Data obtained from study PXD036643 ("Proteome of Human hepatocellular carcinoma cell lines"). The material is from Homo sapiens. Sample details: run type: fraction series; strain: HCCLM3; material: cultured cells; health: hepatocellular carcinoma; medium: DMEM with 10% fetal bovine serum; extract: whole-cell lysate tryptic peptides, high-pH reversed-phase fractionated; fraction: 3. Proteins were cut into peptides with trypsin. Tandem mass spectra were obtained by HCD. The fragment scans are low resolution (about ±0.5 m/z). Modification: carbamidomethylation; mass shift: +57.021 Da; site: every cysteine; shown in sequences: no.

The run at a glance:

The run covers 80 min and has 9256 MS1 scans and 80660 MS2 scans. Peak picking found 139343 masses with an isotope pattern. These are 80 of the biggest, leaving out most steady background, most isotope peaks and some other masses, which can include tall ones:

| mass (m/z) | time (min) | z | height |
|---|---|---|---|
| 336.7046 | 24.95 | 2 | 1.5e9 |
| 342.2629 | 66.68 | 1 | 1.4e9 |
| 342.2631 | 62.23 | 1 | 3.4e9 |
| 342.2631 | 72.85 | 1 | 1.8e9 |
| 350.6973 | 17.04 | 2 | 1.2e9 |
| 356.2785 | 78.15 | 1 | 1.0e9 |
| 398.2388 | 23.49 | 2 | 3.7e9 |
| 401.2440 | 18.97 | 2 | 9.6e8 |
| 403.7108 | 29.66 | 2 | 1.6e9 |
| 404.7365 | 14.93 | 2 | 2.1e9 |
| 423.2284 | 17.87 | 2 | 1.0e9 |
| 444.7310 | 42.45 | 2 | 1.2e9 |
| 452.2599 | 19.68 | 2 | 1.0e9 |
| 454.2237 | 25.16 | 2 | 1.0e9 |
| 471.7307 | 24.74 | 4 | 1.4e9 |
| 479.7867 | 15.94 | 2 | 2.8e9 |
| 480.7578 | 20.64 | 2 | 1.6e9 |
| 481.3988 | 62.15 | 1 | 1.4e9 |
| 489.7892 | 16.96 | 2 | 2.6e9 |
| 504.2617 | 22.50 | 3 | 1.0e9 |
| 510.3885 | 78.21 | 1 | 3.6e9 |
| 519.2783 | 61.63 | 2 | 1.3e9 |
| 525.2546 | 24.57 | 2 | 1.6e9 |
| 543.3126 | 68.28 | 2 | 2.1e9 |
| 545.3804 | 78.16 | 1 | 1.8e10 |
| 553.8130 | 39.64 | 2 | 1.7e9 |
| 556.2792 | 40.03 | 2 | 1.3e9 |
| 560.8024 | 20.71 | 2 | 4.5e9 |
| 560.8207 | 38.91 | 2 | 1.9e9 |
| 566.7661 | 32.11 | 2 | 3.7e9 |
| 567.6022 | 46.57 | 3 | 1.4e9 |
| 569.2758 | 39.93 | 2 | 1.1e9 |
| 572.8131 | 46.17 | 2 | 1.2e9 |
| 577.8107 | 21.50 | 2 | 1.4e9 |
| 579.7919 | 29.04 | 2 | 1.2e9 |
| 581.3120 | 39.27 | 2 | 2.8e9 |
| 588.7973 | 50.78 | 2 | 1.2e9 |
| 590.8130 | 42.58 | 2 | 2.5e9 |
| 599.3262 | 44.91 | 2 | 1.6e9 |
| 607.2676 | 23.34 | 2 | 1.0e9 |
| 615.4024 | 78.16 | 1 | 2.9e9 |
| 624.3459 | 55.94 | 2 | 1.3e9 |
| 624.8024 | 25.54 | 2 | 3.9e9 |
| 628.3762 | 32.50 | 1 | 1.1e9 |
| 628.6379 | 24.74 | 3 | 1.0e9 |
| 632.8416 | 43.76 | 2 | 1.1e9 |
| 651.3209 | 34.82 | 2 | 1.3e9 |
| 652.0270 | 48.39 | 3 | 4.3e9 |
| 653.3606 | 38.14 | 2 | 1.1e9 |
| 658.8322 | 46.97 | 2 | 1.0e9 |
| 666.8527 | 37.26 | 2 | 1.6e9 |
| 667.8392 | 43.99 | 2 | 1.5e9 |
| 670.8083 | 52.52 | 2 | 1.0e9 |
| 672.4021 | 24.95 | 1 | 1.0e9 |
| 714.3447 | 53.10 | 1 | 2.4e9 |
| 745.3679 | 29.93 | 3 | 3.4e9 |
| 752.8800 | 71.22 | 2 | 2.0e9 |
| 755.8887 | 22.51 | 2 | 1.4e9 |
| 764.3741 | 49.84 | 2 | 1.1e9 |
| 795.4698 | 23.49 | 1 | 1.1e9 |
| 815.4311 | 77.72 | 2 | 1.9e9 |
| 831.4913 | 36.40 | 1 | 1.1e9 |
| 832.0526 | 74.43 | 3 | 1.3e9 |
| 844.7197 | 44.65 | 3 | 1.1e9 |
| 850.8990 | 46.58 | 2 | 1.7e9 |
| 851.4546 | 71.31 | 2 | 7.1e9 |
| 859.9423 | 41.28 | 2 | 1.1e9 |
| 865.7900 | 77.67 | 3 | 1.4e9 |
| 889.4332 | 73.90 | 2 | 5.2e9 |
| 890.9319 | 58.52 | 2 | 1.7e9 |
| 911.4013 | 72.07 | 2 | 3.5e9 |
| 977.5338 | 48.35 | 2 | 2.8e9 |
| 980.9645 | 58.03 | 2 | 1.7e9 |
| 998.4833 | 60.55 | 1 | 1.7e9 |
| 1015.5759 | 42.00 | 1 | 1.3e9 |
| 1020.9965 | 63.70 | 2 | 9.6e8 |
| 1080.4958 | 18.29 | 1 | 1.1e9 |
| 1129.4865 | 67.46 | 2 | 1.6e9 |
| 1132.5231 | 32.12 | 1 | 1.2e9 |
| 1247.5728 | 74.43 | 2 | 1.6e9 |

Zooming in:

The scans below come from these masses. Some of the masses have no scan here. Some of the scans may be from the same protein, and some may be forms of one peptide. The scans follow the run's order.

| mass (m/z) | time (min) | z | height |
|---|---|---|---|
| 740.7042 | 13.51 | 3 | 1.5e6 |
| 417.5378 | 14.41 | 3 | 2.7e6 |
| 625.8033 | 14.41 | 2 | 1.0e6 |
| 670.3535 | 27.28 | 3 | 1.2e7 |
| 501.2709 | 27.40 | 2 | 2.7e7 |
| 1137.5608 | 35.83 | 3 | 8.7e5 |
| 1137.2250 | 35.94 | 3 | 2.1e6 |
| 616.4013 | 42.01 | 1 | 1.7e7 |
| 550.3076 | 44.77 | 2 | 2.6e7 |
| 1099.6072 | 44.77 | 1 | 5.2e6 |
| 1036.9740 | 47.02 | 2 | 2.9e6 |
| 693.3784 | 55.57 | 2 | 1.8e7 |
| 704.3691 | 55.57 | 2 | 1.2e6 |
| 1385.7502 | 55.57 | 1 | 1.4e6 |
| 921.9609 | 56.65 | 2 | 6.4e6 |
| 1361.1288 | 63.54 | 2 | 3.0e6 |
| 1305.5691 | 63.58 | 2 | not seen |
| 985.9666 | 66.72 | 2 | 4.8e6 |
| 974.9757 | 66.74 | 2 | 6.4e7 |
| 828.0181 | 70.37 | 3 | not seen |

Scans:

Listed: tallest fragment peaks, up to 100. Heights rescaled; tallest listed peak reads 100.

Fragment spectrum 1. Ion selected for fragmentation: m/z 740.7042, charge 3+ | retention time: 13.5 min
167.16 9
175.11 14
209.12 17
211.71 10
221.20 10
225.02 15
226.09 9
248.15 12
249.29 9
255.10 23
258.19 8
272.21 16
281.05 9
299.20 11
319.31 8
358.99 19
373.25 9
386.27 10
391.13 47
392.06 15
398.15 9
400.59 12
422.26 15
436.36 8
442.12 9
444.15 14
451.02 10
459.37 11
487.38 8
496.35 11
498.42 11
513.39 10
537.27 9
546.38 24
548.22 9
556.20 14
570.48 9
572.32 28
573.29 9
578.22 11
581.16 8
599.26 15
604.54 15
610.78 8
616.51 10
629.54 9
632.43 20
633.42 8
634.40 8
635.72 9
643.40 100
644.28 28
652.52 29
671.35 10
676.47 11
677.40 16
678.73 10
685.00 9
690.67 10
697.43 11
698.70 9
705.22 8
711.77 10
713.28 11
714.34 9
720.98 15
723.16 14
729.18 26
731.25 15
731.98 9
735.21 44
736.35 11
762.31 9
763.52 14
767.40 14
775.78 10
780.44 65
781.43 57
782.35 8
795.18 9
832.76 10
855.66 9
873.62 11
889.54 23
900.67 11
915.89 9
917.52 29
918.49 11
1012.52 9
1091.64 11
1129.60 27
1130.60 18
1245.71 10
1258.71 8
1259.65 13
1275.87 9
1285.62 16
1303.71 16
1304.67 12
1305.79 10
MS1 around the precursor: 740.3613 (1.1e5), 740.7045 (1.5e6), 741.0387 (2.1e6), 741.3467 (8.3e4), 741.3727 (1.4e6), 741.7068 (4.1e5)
Assigned peaks: [(175.11, "y1"), (211.71, "b3(2+)"), (248.15, "b2-H2O"), (272.21, "y2"), (373.25, "y3"), (391.13, "y7(2+)"), (422.26, "b3"), (459.37, "b8(2+) or y8(2+)"), (546.38, "y10(2+)"), (572.32, "y5"), (573.29, "y5+i"), (610.78, "b17-H2O(3+)"), (632.43, "b5"), (633.42, "b5+i"), (643.40, "y6"), (644.28, "y6+i"), (652.52, "y12(2+) or b12(2+)"), (720.98, "b13(2+)"), (780.44, "y7"), (795.18, "y15(2+)"), (917.52, "y8 or b8"), (1091.64, "y10"), (1129.60, "b10"), (1130.60, "b10+i"), (1285.62, "b12-H2O or y12-H2O"), (1303.71, "b12 or y12")]
Best match: QHRPLPSTPDSSHHAQATPR
Confidence: 99%
Protein: Rho guanine nucleotide exchange factor 5 (ARHGEF5, Q12774)

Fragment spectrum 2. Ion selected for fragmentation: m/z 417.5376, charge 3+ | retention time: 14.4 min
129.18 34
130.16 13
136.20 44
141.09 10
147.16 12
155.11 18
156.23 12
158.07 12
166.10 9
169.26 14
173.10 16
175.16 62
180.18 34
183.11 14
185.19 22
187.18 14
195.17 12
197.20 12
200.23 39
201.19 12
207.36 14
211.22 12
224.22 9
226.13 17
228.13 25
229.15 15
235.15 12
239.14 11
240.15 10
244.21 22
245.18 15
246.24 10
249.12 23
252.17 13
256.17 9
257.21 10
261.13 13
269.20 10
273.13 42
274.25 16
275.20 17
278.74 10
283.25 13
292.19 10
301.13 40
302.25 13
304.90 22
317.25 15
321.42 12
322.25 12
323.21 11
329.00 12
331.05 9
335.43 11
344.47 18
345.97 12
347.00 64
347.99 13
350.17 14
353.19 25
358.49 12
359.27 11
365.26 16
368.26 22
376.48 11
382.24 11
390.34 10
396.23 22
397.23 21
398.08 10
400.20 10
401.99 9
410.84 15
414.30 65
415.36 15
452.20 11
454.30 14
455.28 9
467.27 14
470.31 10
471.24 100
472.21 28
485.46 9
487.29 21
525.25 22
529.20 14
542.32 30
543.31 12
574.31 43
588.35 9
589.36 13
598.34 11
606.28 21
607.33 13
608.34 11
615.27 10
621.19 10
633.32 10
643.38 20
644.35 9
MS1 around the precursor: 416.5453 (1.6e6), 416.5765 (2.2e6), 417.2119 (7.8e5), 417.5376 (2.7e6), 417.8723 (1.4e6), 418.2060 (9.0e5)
Assigned peaks: [(136.20, "immonium Y"), (175.16, "y1"), (273.13, "a2"), (301.13, "b2"), (304.90, "y6(2+)"), (317.25, "y3"), (322.25, "b5(2+)"), (396.23, "b3-H2O or y4-H2O"), (414.30, "y4"), (415.36, "y4+i"), (471.24, "y5"), (472.21, "y5+i"), (529.20, "b4"), (643.38, "b5"), (644.35, "b5+i")]
Best match: HYLDNHGPAAR
Confidence: 99%
Protein: Lysophospholipase D GDPD3 (GDPD3, Q7L5L3)

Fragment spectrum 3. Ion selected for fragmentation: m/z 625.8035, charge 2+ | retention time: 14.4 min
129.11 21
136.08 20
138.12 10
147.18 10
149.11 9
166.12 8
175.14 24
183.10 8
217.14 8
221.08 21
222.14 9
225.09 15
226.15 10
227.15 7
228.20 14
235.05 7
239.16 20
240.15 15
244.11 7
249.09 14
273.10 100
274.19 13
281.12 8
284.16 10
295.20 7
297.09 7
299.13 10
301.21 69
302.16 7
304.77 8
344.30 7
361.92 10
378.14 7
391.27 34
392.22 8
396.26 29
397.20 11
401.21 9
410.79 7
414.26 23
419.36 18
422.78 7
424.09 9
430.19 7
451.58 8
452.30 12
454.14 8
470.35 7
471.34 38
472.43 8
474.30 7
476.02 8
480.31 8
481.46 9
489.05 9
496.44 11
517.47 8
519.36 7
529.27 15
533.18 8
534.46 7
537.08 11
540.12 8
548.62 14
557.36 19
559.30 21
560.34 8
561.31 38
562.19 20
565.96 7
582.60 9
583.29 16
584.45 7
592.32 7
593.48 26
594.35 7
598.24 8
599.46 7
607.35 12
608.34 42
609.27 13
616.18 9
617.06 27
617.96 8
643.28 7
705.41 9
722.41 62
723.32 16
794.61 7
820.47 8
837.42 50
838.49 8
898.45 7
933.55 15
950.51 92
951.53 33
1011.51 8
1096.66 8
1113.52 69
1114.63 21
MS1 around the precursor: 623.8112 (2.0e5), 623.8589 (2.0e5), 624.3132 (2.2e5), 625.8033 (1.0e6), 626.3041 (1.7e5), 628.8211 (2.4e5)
Same neutral mass as scan 2, in a different charge state and at about the same time. Shared peaks include scan 2's b2, b4, b5, y1, y5 and y6(2+).
Assigned peaks: [(136.08, "immonium Y"), (175.14, "y1"), (228.20, "y2-H2O"), (273.10, "a2"), (299.13, "y3-H2O"), (301.21, "b2"), (304.77, "y6(2+)"), (361.92, "y7(2+)"), (396.26, "b3-H2O or y4-H2O"), (414.26, "b3 or y4"), (419.36, "y8(2+) or b7(2+)"), (471.34, "y5"), (472.43, "y5+i"), (476.02, "y9(2+)"), (529.27, "b4"), (557.36, "y10(2+)"), (608.34, "y6"), (609.27, "y6+i"), (617.06, "parent-H2O(2+)"), (643.28, "b5"), (705.41, "y7-NH3"), (722.41, "y7"), (723.32, "y7+i"), (837.42, "y8"), (838.49, "y8+i"), (950.51, "y9"), (951.53, "y9+i"), (1113.52, "y10"), (1114.63, "y10+i")]
Best match: HYLDNHGPAAR
Confidence: 99%
Protein: Lysophospholipase D GDPD3 (GDPD3, Q7L5L3)

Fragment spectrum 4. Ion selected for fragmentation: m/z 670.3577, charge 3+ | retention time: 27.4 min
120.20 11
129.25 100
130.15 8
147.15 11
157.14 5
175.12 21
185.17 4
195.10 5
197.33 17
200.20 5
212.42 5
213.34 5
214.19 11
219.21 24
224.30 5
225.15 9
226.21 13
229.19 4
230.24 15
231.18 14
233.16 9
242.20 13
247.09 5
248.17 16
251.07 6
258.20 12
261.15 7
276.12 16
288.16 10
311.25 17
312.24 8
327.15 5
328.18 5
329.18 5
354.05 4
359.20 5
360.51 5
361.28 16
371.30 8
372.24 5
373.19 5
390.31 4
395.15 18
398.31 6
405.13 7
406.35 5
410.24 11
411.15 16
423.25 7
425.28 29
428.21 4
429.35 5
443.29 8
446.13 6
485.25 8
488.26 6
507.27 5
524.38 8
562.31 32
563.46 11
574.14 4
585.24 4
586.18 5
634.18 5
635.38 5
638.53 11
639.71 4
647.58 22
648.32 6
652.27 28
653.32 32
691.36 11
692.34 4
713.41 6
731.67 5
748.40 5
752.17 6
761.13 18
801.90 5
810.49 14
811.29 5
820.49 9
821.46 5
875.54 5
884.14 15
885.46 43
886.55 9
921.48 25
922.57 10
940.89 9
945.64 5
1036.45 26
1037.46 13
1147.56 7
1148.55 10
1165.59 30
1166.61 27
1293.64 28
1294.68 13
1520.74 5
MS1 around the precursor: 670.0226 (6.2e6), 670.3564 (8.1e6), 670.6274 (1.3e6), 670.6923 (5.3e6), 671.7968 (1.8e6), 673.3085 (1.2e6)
Assigned peaks: [(120.20, "immonium F"), (157.14, "y1-H2O"), (175.12, "y1"), (229.19, "y2-NH3"), (248.17, "a2"), (258.20, "b2-H2O"), (276.12, "b2"), (359.20, "y3"), (361.28, "a3"), (488.26, "y4"), (638.53, "b10-H2O(2+)"), (647.58, "b10(2+)"), (801.90, "y13-H2O(2+)"), (940.89, "y15(2+)"), (1036.45, "b8"), (1037.46, "b8+i"), (1147.56, "b9-H2O"), (1148.55, "b9-NH3"), (1165.59, "b9"), (1166.61, "b9+i"), (1293.64, "b10"), (1294.68, "b10+i")]
Best match: QFLQSRYLEKPMEIAR
Confidence: 98%
Protein: Signal transducer and activator of transcription 3 (STAT3, P40763)

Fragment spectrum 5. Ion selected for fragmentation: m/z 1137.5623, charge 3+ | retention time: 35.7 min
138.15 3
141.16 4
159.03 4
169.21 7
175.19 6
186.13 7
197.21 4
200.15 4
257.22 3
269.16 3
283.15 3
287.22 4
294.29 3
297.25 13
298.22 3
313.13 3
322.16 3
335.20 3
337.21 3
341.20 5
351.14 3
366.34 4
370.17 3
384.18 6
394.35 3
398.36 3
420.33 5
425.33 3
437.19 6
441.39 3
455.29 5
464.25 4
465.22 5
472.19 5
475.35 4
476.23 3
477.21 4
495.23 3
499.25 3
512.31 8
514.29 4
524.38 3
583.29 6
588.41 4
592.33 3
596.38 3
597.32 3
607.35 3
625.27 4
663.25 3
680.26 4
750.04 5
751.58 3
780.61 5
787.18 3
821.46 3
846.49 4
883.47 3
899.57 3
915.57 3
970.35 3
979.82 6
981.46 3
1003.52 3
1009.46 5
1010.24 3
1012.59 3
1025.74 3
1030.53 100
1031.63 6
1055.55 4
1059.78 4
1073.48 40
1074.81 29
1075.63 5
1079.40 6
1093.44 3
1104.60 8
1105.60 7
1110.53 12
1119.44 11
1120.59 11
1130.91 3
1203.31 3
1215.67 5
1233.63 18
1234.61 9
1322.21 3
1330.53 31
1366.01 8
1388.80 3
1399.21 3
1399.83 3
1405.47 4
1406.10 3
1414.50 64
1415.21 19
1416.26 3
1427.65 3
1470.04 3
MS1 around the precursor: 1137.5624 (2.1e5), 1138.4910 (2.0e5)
Assigned peaks: [(159.03, "b2"), (269.16, "b3-H2O"), (287.22, "b3"), (384.18, "b4"), (437.19, "b5-H2O"), (455.29, "b5"), (583.29, "b6"), (592.33, "y6"), (680.26, "b7"), (821.46, "y9"), (899.57, "y19(2+)"), (1074.81, "y22(2+)"), (1104.60, "y12"), (1105.60, "y12+i"), (1233.63, "y13"), (1234.61, "y13+i"), (1330.53, "y27(2+) or b27(2+)"), (1366.01, "y28(2+) or b28(2+)"), (1414.50, "y29(2+)"), (1427.65, "y15-H2O")]
Best match: TGQPAQPAPSAQQPPRPPASPDEPSVAASSVGSSR isolated at M+1
Confidence: 98%
Protein: Microtubule cross-linking factor 2 (MTCL2, O94964)

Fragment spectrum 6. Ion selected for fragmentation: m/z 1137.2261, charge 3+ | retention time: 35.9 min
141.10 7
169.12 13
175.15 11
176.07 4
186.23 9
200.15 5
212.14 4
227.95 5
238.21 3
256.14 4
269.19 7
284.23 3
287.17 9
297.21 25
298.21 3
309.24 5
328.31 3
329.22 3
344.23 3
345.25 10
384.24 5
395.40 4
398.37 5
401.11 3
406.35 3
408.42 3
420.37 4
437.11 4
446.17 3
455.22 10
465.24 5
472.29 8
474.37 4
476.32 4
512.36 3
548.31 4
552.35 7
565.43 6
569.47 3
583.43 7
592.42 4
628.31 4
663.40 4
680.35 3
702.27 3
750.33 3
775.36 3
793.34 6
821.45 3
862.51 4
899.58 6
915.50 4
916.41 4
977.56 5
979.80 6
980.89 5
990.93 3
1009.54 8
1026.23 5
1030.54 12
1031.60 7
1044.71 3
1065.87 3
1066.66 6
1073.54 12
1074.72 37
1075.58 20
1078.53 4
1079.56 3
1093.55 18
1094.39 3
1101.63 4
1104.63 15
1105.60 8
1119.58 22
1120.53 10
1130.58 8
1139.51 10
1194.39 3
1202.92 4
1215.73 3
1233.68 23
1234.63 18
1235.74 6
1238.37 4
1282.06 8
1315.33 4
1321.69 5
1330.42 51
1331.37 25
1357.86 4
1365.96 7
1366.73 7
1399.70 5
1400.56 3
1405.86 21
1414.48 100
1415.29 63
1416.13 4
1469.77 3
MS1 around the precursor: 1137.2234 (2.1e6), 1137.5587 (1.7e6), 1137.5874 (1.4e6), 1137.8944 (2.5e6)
Assigned peaks: [(141.10, "b2-H2O"), (175.15, "y1"), (269.19, "b3-H2O"), (287.17, "b3"), (384.24, "b4"), (406.35, "y4"), (455.22, "b5"), (583.43, "b6"), (592.42, "y6"), (680.35, "b7"), (750.33, "y8"), (821.45, "y9"), (899.58, "y19(2+)"), (977.56, "y20(2+)"), (1026.23, "y21(2+)"), (1074.72, "y22(2+)"), (1104.63, "y12"), (1105.60, "y12+i"), (1233.68, "y13"), (1234.63, "y13+i"), (1282.06, "y26(2+)"), (1330.42, "y27(2+)"), (1414.48, "y29(2+)")]
Best match: TGQPAQPAPSAQQPPRPPASPDEPSVAASSVGSSR
Confidence: 99%
Protein: Microtubule cross-linking factor 2 (MTCL2, O94964)

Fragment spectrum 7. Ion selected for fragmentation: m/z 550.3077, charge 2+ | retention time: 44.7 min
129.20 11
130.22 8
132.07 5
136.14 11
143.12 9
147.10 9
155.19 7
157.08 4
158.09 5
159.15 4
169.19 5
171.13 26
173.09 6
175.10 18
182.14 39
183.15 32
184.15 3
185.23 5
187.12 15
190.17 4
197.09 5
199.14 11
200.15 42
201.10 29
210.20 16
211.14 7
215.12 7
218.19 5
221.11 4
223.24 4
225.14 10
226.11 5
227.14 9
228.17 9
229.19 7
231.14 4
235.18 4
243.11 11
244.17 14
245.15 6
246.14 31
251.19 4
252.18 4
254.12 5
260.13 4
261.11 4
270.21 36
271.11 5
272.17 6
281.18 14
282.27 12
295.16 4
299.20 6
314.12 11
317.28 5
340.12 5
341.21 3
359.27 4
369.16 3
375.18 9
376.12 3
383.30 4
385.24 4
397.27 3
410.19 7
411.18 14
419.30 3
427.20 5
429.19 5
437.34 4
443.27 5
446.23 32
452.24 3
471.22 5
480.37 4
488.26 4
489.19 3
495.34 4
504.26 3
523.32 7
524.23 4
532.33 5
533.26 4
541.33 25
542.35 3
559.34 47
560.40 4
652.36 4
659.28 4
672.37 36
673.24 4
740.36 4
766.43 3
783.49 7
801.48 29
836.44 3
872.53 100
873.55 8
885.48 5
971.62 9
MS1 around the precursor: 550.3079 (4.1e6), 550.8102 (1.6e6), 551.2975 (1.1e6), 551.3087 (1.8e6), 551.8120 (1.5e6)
Assigned peaks: [(157.08, "y1-H2O"), (158.09, "y1-NH3"), (175.10, "y1"), (200.15, "a2"), (210.20, "b2-H2O"), (228.17, "b2"), (246.14, "y2"), (281.18, "b3-H2O"), (299.20, "b3"), (375.18, "y3"), (376.12, "y3+i"), (410.19, "b4-H2O"), (411.18, "b4-NH3"), (429.19, "y4-NH3"), (446.23, "y4"), (523.32, "b5-H2O"), (559.34, "y5"), (560.40, "y5+i"), (672.37, "y6"), (673.24, "y6+i"), (783.49, "y7-H2O"), (801.48, "y7"), (836.44, "b8-H2O"), (872.53, "y8"), (873.55, "y8+i"), (971.62, "y9")]
Best match: QVAELLAEAR
Confidence: 99%
Protein: Galactokinase (GALK1, P51570)

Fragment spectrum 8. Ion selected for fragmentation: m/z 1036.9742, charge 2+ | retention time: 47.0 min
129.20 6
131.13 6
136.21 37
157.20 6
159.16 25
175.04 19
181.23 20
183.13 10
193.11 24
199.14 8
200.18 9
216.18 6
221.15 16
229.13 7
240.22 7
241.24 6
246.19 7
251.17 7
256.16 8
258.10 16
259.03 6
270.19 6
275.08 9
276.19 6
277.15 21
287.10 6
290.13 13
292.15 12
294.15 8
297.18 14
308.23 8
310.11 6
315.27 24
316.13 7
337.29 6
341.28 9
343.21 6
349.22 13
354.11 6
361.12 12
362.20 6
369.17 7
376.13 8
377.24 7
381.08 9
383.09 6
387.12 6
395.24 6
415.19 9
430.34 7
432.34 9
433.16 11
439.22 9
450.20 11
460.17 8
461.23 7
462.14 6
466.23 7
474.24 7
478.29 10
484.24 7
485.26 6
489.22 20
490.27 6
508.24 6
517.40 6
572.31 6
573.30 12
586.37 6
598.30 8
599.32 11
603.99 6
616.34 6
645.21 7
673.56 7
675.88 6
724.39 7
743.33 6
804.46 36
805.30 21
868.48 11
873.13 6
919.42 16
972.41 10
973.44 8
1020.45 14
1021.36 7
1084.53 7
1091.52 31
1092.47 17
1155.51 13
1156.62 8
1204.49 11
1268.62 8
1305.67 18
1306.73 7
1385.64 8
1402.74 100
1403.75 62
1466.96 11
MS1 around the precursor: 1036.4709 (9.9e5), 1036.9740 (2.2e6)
Assigned peaks: [(136.21, "immonium Y"), (157.20, "y1-H2O"), (175.04, "y1"), (258.10, "y2-H2O"), (275.08, "b2-NH3"), (292.15, "b2"), (439.22, "y3"), (508.24, "b4"), (586.37, "y4"), (804.46, "y6-H2O"), (805.30, "y6-H2O+i")]
Best match: QYESQEEVGQAVHFYTR isolated at M+2
Confidence: 45%
Alternatives: QYESQ(+0.98)EEVGQAVHFYTR isolated at M+1 (prob. 20%); SAFVVERQPCMPM(+15.99)HPDR (prob. 5%)
Protein: Intraflagellar transport protein 140 homolog (IFT140, Q96RY7), if the peptide is right

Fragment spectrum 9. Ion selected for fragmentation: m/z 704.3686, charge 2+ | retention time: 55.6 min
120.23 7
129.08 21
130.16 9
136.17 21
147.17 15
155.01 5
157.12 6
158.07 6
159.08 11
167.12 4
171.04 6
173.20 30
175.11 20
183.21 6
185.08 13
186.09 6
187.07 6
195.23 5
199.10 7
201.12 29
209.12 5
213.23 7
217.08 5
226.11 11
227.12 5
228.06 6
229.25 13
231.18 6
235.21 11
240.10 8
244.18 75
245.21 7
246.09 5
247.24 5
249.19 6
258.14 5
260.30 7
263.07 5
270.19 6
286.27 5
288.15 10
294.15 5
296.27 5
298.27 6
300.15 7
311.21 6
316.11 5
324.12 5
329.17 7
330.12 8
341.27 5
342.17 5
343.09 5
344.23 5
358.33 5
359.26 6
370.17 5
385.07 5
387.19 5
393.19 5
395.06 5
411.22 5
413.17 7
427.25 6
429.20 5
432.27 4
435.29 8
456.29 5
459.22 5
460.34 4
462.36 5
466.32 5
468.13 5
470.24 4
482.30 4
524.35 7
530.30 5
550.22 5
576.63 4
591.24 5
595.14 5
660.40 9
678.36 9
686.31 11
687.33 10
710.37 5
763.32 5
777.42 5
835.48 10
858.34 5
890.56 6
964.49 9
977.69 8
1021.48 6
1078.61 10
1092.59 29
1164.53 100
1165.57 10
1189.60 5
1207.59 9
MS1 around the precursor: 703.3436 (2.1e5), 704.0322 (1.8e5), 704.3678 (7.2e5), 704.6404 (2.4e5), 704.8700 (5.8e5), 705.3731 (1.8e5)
Assigned peaks: [(129.08, "y1-H2O"), (147.17, "y1"), (173.20, "a2"), (183.21, "b2-H2O"), (201.12, "b2"), (226.11, "y2-H2O"), (244.18, "y2"), (330.12, "b3"), (413.17, "b4-H2O"), (468.13, "y4"), (678.36, "y6"), (777.42, "y7"), (890.56, "y8"), (977.69, "y9"), (1078.61, "y10"), (1164.53, "b11"), (1165.57, "b11+i"), (1189.60, "y11-H2O"), (1207.59, "y11")]
Best match: SLETSLVPLSDPK, carrying a sodium ion in place of a proton (+21.982 Da) at an undetermined site
Confidence: 90%
Protein: Galactokinase (GALK1, P51570)

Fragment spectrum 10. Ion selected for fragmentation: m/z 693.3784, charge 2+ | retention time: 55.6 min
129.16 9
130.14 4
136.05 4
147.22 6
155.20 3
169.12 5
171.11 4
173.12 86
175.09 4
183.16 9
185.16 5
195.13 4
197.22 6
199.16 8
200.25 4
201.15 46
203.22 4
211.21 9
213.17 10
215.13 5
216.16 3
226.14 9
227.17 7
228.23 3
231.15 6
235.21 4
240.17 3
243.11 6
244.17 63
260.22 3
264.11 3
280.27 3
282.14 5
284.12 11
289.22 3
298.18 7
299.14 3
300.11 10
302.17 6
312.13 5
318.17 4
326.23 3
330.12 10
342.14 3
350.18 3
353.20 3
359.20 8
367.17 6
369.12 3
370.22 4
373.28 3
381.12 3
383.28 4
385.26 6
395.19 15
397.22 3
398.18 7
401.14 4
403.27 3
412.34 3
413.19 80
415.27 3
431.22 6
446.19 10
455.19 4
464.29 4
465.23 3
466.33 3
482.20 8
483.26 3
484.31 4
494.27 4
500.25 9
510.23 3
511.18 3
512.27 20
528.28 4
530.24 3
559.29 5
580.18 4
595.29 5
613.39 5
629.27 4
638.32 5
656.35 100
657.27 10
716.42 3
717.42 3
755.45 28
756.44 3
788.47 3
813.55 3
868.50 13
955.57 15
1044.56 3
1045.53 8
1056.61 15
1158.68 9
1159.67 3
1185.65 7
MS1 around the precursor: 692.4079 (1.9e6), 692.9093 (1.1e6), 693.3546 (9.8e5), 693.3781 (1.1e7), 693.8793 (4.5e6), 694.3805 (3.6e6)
Relative to scan 9, this peptide measures about 21.98 Da lighter. The peaks in common include that scan's b2, b3, y1 and y2. Shifted by that mass: that scan's y4 to 446.19, y6 to 656.35, y7 to 755.45, y8 to 868.50, y9 to 955.57.
Assigned peaks: [(129.16, "y1-H2O"), (147.22, "y1"), (173.12, "a2"), (183.16, "b2-H2O"), (201.15, "b2"), (226.14, "y2-H2O"), (244.17, "y2"), (302.17, "a3"), (312.13, "b3-H2O"), (330.12, "b3"), (342.14, "y3-NH3"), (359.20, "y3"), (403.27, "a4"), (413.19, "b4-H2O"), (431.22, "b4"), (446.19, "y4"), (500.25, "b5-H2O"), (559.29, "y5"), (613.39, "b6-H2O"), (638.32, "y6-H2O"), (656.35, "y6"), (657.27, "y6+i"), (755.45, "y7"), (756.44, "y7+i"), (868.50, "y8"), (955.57, "y9"), (1056.61, "y10"), (1185.65, "y11")]
Best match: SLETSLVPLSDPK
Confidence: 99%
Protein: Galactokinase (GALK1, P51570)

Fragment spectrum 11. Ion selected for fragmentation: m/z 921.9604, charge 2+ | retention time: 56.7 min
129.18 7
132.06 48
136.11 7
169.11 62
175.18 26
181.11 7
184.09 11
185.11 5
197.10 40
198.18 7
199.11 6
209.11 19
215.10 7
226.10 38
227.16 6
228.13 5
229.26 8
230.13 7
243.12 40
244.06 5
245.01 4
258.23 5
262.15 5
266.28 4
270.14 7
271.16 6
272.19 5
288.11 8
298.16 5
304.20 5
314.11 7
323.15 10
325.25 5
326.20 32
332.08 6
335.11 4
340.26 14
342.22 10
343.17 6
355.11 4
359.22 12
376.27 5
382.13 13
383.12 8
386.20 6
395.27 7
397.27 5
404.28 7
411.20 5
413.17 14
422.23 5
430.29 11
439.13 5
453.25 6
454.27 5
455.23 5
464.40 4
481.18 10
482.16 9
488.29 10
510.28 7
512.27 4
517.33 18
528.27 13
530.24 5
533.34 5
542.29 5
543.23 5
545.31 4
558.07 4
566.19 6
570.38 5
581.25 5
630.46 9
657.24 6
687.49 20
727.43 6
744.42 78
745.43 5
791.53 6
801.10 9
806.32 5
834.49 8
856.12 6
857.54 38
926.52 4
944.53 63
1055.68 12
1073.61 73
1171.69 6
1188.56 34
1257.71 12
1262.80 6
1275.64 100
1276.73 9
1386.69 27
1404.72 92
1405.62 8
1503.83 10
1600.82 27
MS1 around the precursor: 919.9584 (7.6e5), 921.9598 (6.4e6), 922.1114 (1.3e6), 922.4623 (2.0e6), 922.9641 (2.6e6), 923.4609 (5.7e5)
Assigned peaks: [(175.18, "y1"), (215.10, "a2"), (226.10, "b2-NH3"), (243.12, "b2"), (270.14, "y2-H2O"), (288.11, "y2"), (323.15, "b3-NH3"), (340.26, "b3"), (342.22, "y3-NH3"), (359.22, "y3"), (411.20, "a4"), (413.17, "y4-NH3"), (422.23, "b4-NH3"), (430.29, "y4"), (439.13, "b4"), (517.33, "y5"), (528.27, "y11-H2O(2+)"), (630.46, "y6"), (687.49, "y7"), (727.43, "y8-NH3"), (744.42, "y8"), (745.43, "y8+i"), (801.10, "y16(2+)"), (857.54, "y9"), (926.52, "y10-H2O"), (944.53, "y10"), (1055.68, "y11-H2O"), (1073.61, "y11"), (1171.69, "y12-NH3"), (1188.56, "y12"), (1257.71, "y13-H2O"), (1275.64, "y13"), (1276.73, "y13+i"), (1386.69, "y14-H2O"), (1404.72, "y14"), (1405.62, "y14+i"), (1503.83, "y15"), (1600.82, "y16")]
Best match: NQPVESDESLGGLSAALR
Confidence: 99%
Protein: Interleukin-1 receptor-associated kinase 1 (IRAK1, P51617)

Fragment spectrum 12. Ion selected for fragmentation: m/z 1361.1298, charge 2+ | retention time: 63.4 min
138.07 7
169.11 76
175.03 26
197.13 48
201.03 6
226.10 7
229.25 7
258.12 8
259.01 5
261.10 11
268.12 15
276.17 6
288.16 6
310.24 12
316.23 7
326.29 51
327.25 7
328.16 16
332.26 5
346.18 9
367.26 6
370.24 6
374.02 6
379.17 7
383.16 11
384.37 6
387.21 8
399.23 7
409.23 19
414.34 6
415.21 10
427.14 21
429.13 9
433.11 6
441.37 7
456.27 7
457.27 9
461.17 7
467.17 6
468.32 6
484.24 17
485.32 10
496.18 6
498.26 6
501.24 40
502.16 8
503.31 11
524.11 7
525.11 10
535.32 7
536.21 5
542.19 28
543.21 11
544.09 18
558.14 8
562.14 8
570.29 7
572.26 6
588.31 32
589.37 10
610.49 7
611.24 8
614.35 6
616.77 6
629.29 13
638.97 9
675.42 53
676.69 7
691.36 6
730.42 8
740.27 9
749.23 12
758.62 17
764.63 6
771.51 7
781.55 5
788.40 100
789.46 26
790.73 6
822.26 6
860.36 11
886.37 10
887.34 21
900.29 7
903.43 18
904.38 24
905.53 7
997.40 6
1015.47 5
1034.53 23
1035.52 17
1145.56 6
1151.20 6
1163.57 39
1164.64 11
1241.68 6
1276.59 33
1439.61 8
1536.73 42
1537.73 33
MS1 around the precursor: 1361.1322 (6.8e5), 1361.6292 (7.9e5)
Assigned peaks: [(175.03, "y1"), (258.12, "y2-H2O"), (268.12, "b3"), (276.17, "y2"), (367.26, "b4"), (387.21, "y3-NH3"), (484.24, "y4-NH3"), (496.18, "b5"), (501.24, "y4"), (502.16, "y4+i"), (570.29, "y5-H2O"), (588.31, "y5"), (589.37, "y5+i"), (675.42, "y6"), (788.40, "y7"), (789.46, "y7+i"), (886.37, "y8-NH3"), (903.43, "y8"), (1034.53, "y9"), (1035.52, "y9+i"), (1145.56, "y10-H2O"), (1163.57, "y10"), (1164.64, "y10+i"), (1276.59, "y11"), (1439.61, "y12"), (1536.73, "y13"), (1537.73, "y13+i")]
Best match: GIPVETDSEEQPYLEMDLSSPQTR
Confidence: 99%
Protein: Caspase-8 (CASP8, Q14790)

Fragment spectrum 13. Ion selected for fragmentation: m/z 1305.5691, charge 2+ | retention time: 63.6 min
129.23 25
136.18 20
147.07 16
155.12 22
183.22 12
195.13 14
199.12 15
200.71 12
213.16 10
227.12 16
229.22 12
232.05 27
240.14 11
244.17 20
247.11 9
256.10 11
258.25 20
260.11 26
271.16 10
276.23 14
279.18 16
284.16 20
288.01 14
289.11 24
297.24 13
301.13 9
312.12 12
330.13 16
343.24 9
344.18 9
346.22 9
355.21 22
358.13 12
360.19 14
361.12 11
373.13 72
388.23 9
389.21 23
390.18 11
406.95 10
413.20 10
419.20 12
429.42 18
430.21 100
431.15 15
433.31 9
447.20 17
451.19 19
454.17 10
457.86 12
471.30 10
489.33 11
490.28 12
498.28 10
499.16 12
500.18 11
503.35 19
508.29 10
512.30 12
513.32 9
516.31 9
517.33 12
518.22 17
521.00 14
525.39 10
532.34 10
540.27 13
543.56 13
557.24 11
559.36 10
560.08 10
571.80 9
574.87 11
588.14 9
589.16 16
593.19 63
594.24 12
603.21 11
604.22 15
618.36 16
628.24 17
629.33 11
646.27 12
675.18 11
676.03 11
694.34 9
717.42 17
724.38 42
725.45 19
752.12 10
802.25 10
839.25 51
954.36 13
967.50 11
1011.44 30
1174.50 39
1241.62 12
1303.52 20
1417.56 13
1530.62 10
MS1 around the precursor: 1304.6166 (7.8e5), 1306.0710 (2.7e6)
Assigned peaks: [(136.18, "immonium Y"), (147.07, "y1"), (271.16, "b2-H2O"), (276.23, "y2"), (289.11, "b2"), (355.21, "y3-H2O"), (360.19, "a3"), (373.13, "y3"), (388.23, "b3"), (413.20, "y4-NH3"), (430.21, "y4"), (431.15, "y4+i"), (489.33, "a4"), (499.16, "b4-H2O"), (517.33, "b4"), (593.19, "y5"), (594.24, "y5+i"), (618.36, "a5"), (628.24, "b5-H2O"), (646.27, "b5"), (717.42, "b6"), (724.38, "y6"), (725.45, "y6+i"), (839.25, "y7"), (954.36, "y8"), (967.50, "b8"), (1011.44, "y9"), (1174.50, "y10"), (1241.62, "y21(2+)"), (1303.52, "y11"), (1417.56, "y12"), (1530.62, "y13")]
Best match: KCVEEAYSLLNEYGDDMYGPEK
Confidence: 99%
Protein: THUMP domain-containing protein 1 (THUMPD1, Q9NXG2)

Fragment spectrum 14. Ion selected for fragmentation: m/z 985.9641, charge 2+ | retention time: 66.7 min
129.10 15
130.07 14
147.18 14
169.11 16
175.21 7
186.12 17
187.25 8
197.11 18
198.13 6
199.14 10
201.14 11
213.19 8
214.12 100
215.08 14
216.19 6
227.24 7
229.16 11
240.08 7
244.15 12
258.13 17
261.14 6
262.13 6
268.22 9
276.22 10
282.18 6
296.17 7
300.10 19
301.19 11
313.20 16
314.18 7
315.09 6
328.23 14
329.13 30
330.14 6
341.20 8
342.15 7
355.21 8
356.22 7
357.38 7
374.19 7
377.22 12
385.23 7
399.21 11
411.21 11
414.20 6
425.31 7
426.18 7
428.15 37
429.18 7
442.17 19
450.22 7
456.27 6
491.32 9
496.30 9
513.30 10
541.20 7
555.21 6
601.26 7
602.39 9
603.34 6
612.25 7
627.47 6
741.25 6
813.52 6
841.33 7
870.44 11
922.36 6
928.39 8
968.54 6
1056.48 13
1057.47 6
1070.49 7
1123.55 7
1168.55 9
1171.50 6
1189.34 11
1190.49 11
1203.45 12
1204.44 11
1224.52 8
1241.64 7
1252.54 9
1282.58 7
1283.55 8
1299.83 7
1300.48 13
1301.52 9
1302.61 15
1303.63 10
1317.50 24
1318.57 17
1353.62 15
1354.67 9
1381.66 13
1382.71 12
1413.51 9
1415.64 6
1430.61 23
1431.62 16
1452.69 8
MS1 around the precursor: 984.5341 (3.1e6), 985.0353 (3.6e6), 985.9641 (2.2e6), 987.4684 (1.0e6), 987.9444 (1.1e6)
Assigned peaks: [(129.10, "y1-H2O"), (147.18, "y1"), (186.12, "a2"), (197.11, "b2-NH3"), (214.12, "b2"), (258.13, "y2-H2O"), (276.22, "y2"), (296.17, "b3-NH3"), (313.20, "b3"), (377.22, "y3"), (411.21, "b4-NH3"), (428.15, "b4"), (429.18, "b4+i"), (491.32, "y4"), (513.30, "a5"), (541.20, "b5"), (602.39, "y10(2+)"), (741.25, "y6"), (870.44, "y7"), (1056.48, "y9"), (1057.47, "y9+i"), (1203.45, "y10"), (1204.44, "y10+i"), (1317.50, "y11"), (1318.57, "y11+i"), (1353.62, "a12"), (1381.66, "b12"), (1382.71, "b12+i"), (1430.61, "y12"), (1431.62, "y12+i"), (1452.69, "a13")]
Best match: VNVDIINFGEEEVNTEK plus a sodium ion in place of a proton (+21.982 Da), site not determined
Confidence: 90%
Protein: 26S proteasome non-ATPase regulatory subunit 4 (PSMD4, P55036) (or a close relative)

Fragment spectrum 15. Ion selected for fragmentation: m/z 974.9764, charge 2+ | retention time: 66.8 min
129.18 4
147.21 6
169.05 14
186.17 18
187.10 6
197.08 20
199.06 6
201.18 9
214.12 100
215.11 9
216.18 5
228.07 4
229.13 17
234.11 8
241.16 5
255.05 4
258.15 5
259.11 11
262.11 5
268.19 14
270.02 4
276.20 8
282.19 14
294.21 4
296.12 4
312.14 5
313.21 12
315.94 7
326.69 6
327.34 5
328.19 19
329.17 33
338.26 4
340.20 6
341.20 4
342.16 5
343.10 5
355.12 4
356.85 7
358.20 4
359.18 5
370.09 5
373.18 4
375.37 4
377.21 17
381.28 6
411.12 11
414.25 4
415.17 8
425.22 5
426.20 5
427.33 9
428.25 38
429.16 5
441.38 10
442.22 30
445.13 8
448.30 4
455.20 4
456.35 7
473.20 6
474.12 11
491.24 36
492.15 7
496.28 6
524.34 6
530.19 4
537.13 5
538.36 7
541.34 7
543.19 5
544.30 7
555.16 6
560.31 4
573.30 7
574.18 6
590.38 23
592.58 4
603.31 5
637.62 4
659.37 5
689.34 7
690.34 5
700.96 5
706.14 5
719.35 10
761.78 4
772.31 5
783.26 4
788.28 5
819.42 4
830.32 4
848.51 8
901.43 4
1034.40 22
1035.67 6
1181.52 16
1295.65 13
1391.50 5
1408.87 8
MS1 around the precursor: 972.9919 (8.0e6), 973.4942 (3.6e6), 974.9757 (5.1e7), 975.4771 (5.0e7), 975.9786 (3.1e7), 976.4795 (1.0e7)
Compared with scan 14, the neutral mass is about 21.98 Da lighter. Recurring here: that scan's b2, b3, b4, b5, y1, y2, y3 and y4. Shifted by that mass: that scan's y6 to 719.35, y7 to 848.51, y9 to 1034.40, y10 to 1181.52, y11 to 1295.65.
Assigned peaks: [(129.18, "y1-H2O"), (147.21, "y1"), (186.17, "a2"), (197.08, "b2-NH3"), (214.12, "b2"), (258.15, "y2-H2O"), (259.11, "y2-NH3"), (276.20, "y2"), (296.12, "b3-NH3"), (313.21, "b3"), (359.18, "y3-H2O"), (377.21, "y3"), (411.12, "b4-NH3"), (428.25, "b4"), (429.16, "b4+i"), (473.20, "y4-H2O"), (491.24, "y4"), (492.15, "y4+i"), (524.34, "b5-NH3"), (541.34, "b5"), (573.30, "y5-NH3"), (590.38, "y5"), (719.35, "y6"), (830.32, "y7-H2O"), (848.51, "y7"), (1034.40, "y9"), (1181.52, "y10"), (1295.65, "y11")]
Best match: VNVDIINFGEEEVNTEK
Confidence: 99%
Protein: 26S proteasome non-ATPase regulatory subunit 4 (PSMD4, P55036) (or a close relative)

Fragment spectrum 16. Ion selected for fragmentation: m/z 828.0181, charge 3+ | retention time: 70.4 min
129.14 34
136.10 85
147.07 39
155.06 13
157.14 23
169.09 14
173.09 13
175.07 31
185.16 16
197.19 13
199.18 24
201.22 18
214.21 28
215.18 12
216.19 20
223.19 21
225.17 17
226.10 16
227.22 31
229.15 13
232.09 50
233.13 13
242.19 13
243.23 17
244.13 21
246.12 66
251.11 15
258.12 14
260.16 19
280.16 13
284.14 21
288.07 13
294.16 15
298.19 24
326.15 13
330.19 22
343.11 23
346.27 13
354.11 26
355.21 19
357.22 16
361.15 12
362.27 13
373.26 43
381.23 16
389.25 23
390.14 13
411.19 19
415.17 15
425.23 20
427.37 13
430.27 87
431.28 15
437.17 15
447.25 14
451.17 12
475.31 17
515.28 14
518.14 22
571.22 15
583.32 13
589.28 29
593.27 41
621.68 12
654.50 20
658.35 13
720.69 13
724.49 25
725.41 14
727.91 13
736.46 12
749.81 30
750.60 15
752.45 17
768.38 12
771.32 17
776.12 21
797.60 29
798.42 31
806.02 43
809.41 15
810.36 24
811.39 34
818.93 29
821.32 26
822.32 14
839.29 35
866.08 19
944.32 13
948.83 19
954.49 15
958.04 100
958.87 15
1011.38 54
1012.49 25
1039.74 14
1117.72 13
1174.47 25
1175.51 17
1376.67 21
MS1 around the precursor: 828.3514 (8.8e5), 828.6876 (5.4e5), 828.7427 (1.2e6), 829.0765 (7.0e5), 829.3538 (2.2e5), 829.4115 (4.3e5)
Against scan 13, this peptide measures about 128.09 Da lighter. Recurring here: that scan's y1, y3, y4, y5, y8, y9 and y10. Moved by the same mass: scan 13's b3 to 260.16 (b2 here), b5 to 518.14 (b4 here), b6 to 589.28 (b5 here).
Assigned peaks: [(129.14, "y1-H2O"), (136.10, "immonium Y"), (147.07, "y1"), (232.09, "a2"), (258.12, "y2-H2O"), (260.16, "b2"), (361.15, "a3"), (373.26, "y3"), (430.27, "y4"), (431.28, "y4+i"), (518.14, "b4"), (571.22, "b5-H2O"), (589.28, "b5"), (593.27, "y5"), (736.46, "b12(2+)"), (821.32, "b7-H2O or y7-H2O"), (839.29, "y7 or b7"), (866.08, "y15(2+)"), (954.49, "y8"), (1011.38, "y9"), (1012.49, "y9+i"), (1174.47, "y10"), (1175.51, "y10+i")]
Best match: CVEEAYSLLNEYGDDMYGPEK
Confidence: 99%
Protein: THUMP domain-containing protein 1 (THUMPD1, Q9NXG2)

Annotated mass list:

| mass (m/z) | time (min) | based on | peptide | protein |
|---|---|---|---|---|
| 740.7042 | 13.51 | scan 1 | QHRPLPSTPDSSHHAQATPR | ARHGEF5 |
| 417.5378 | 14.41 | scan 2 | HYLDNHGPAAR | GDPD3 |
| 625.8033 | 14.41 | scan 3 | HYLDNHGPAAR | GDPD3 |
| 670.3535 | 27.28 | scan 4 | QFLQSRYLEKPMEIAR | STAT3 |
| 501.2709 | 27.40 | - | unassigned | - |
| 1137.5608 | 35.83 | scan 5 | TGQPAQPAPSAQQPPRPPASPDEPSVAASSVGSSR isolated at M+1 | MTCL2 |
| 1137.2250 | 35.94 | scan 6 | TGQPAQPAPSAQQPPRPPASPDEPSVAASSVGSSR | MTCL2 |
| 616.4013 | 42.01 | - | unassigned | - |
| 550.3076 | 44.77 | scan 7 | QVAELLAEAR | GALK1 |
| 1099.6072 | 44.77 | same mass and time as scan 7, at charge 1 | QVAELLAEAR | GALK1 |
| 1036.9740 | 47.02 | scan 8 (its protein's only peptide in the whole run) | QYESQEEVGQAVHFYTR isolated at M+2 (only a guess) | IFT140, if the peptide is right (rests on one peptide) |
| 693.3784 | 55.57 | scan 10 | SLETSLVPLSDPK | GALK1 |
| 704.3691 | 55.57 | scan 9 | SLETSLVPLSDPK, carrying a sodium ion in place of a proton (+21.982 Da) at an undetermined site | GALK1 |
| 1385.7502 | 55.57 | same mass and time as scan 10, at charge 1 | SLETSLVPLSDPK | GALK1 |
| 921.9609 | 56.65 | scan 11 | NQPVESDESLGGLSAALR | IRAK1 |
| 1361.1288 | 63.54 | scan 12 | GIPVETDSEEQPYLEMDLSSPQTR | CASP8 |
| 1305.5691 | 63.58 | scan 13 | KCVEEAYSLLNEYGDDMYGPEK | THUMPD1 |
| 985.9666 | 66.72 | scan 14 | VNVDIINFGEEEVNTEK with a sodium ion in place of a proton (+21.982 Da); the site is not settled | PSMD4 (or a close relative) |
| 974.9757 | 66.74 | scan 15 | VNVDIINFGEEEVNTEK | PSMD4 (or a close relative) |
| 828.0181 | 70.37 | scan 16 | CVEEAYSLLNEYGDDMYGPEK | THUMPD1 |

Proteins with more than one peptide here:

- Scans 7, 9 and 10: 2 peptides of Galactokinase (GALK1, P51570). These scans cover residues 8-17 and 205-217 of its 392 residues.
- Scans 13 and 16: 2 peptides of THUMP domain-containing protein 1 (THUMPD1, Q9NXG2). These scans cover residues 56-77 of its 353 residues.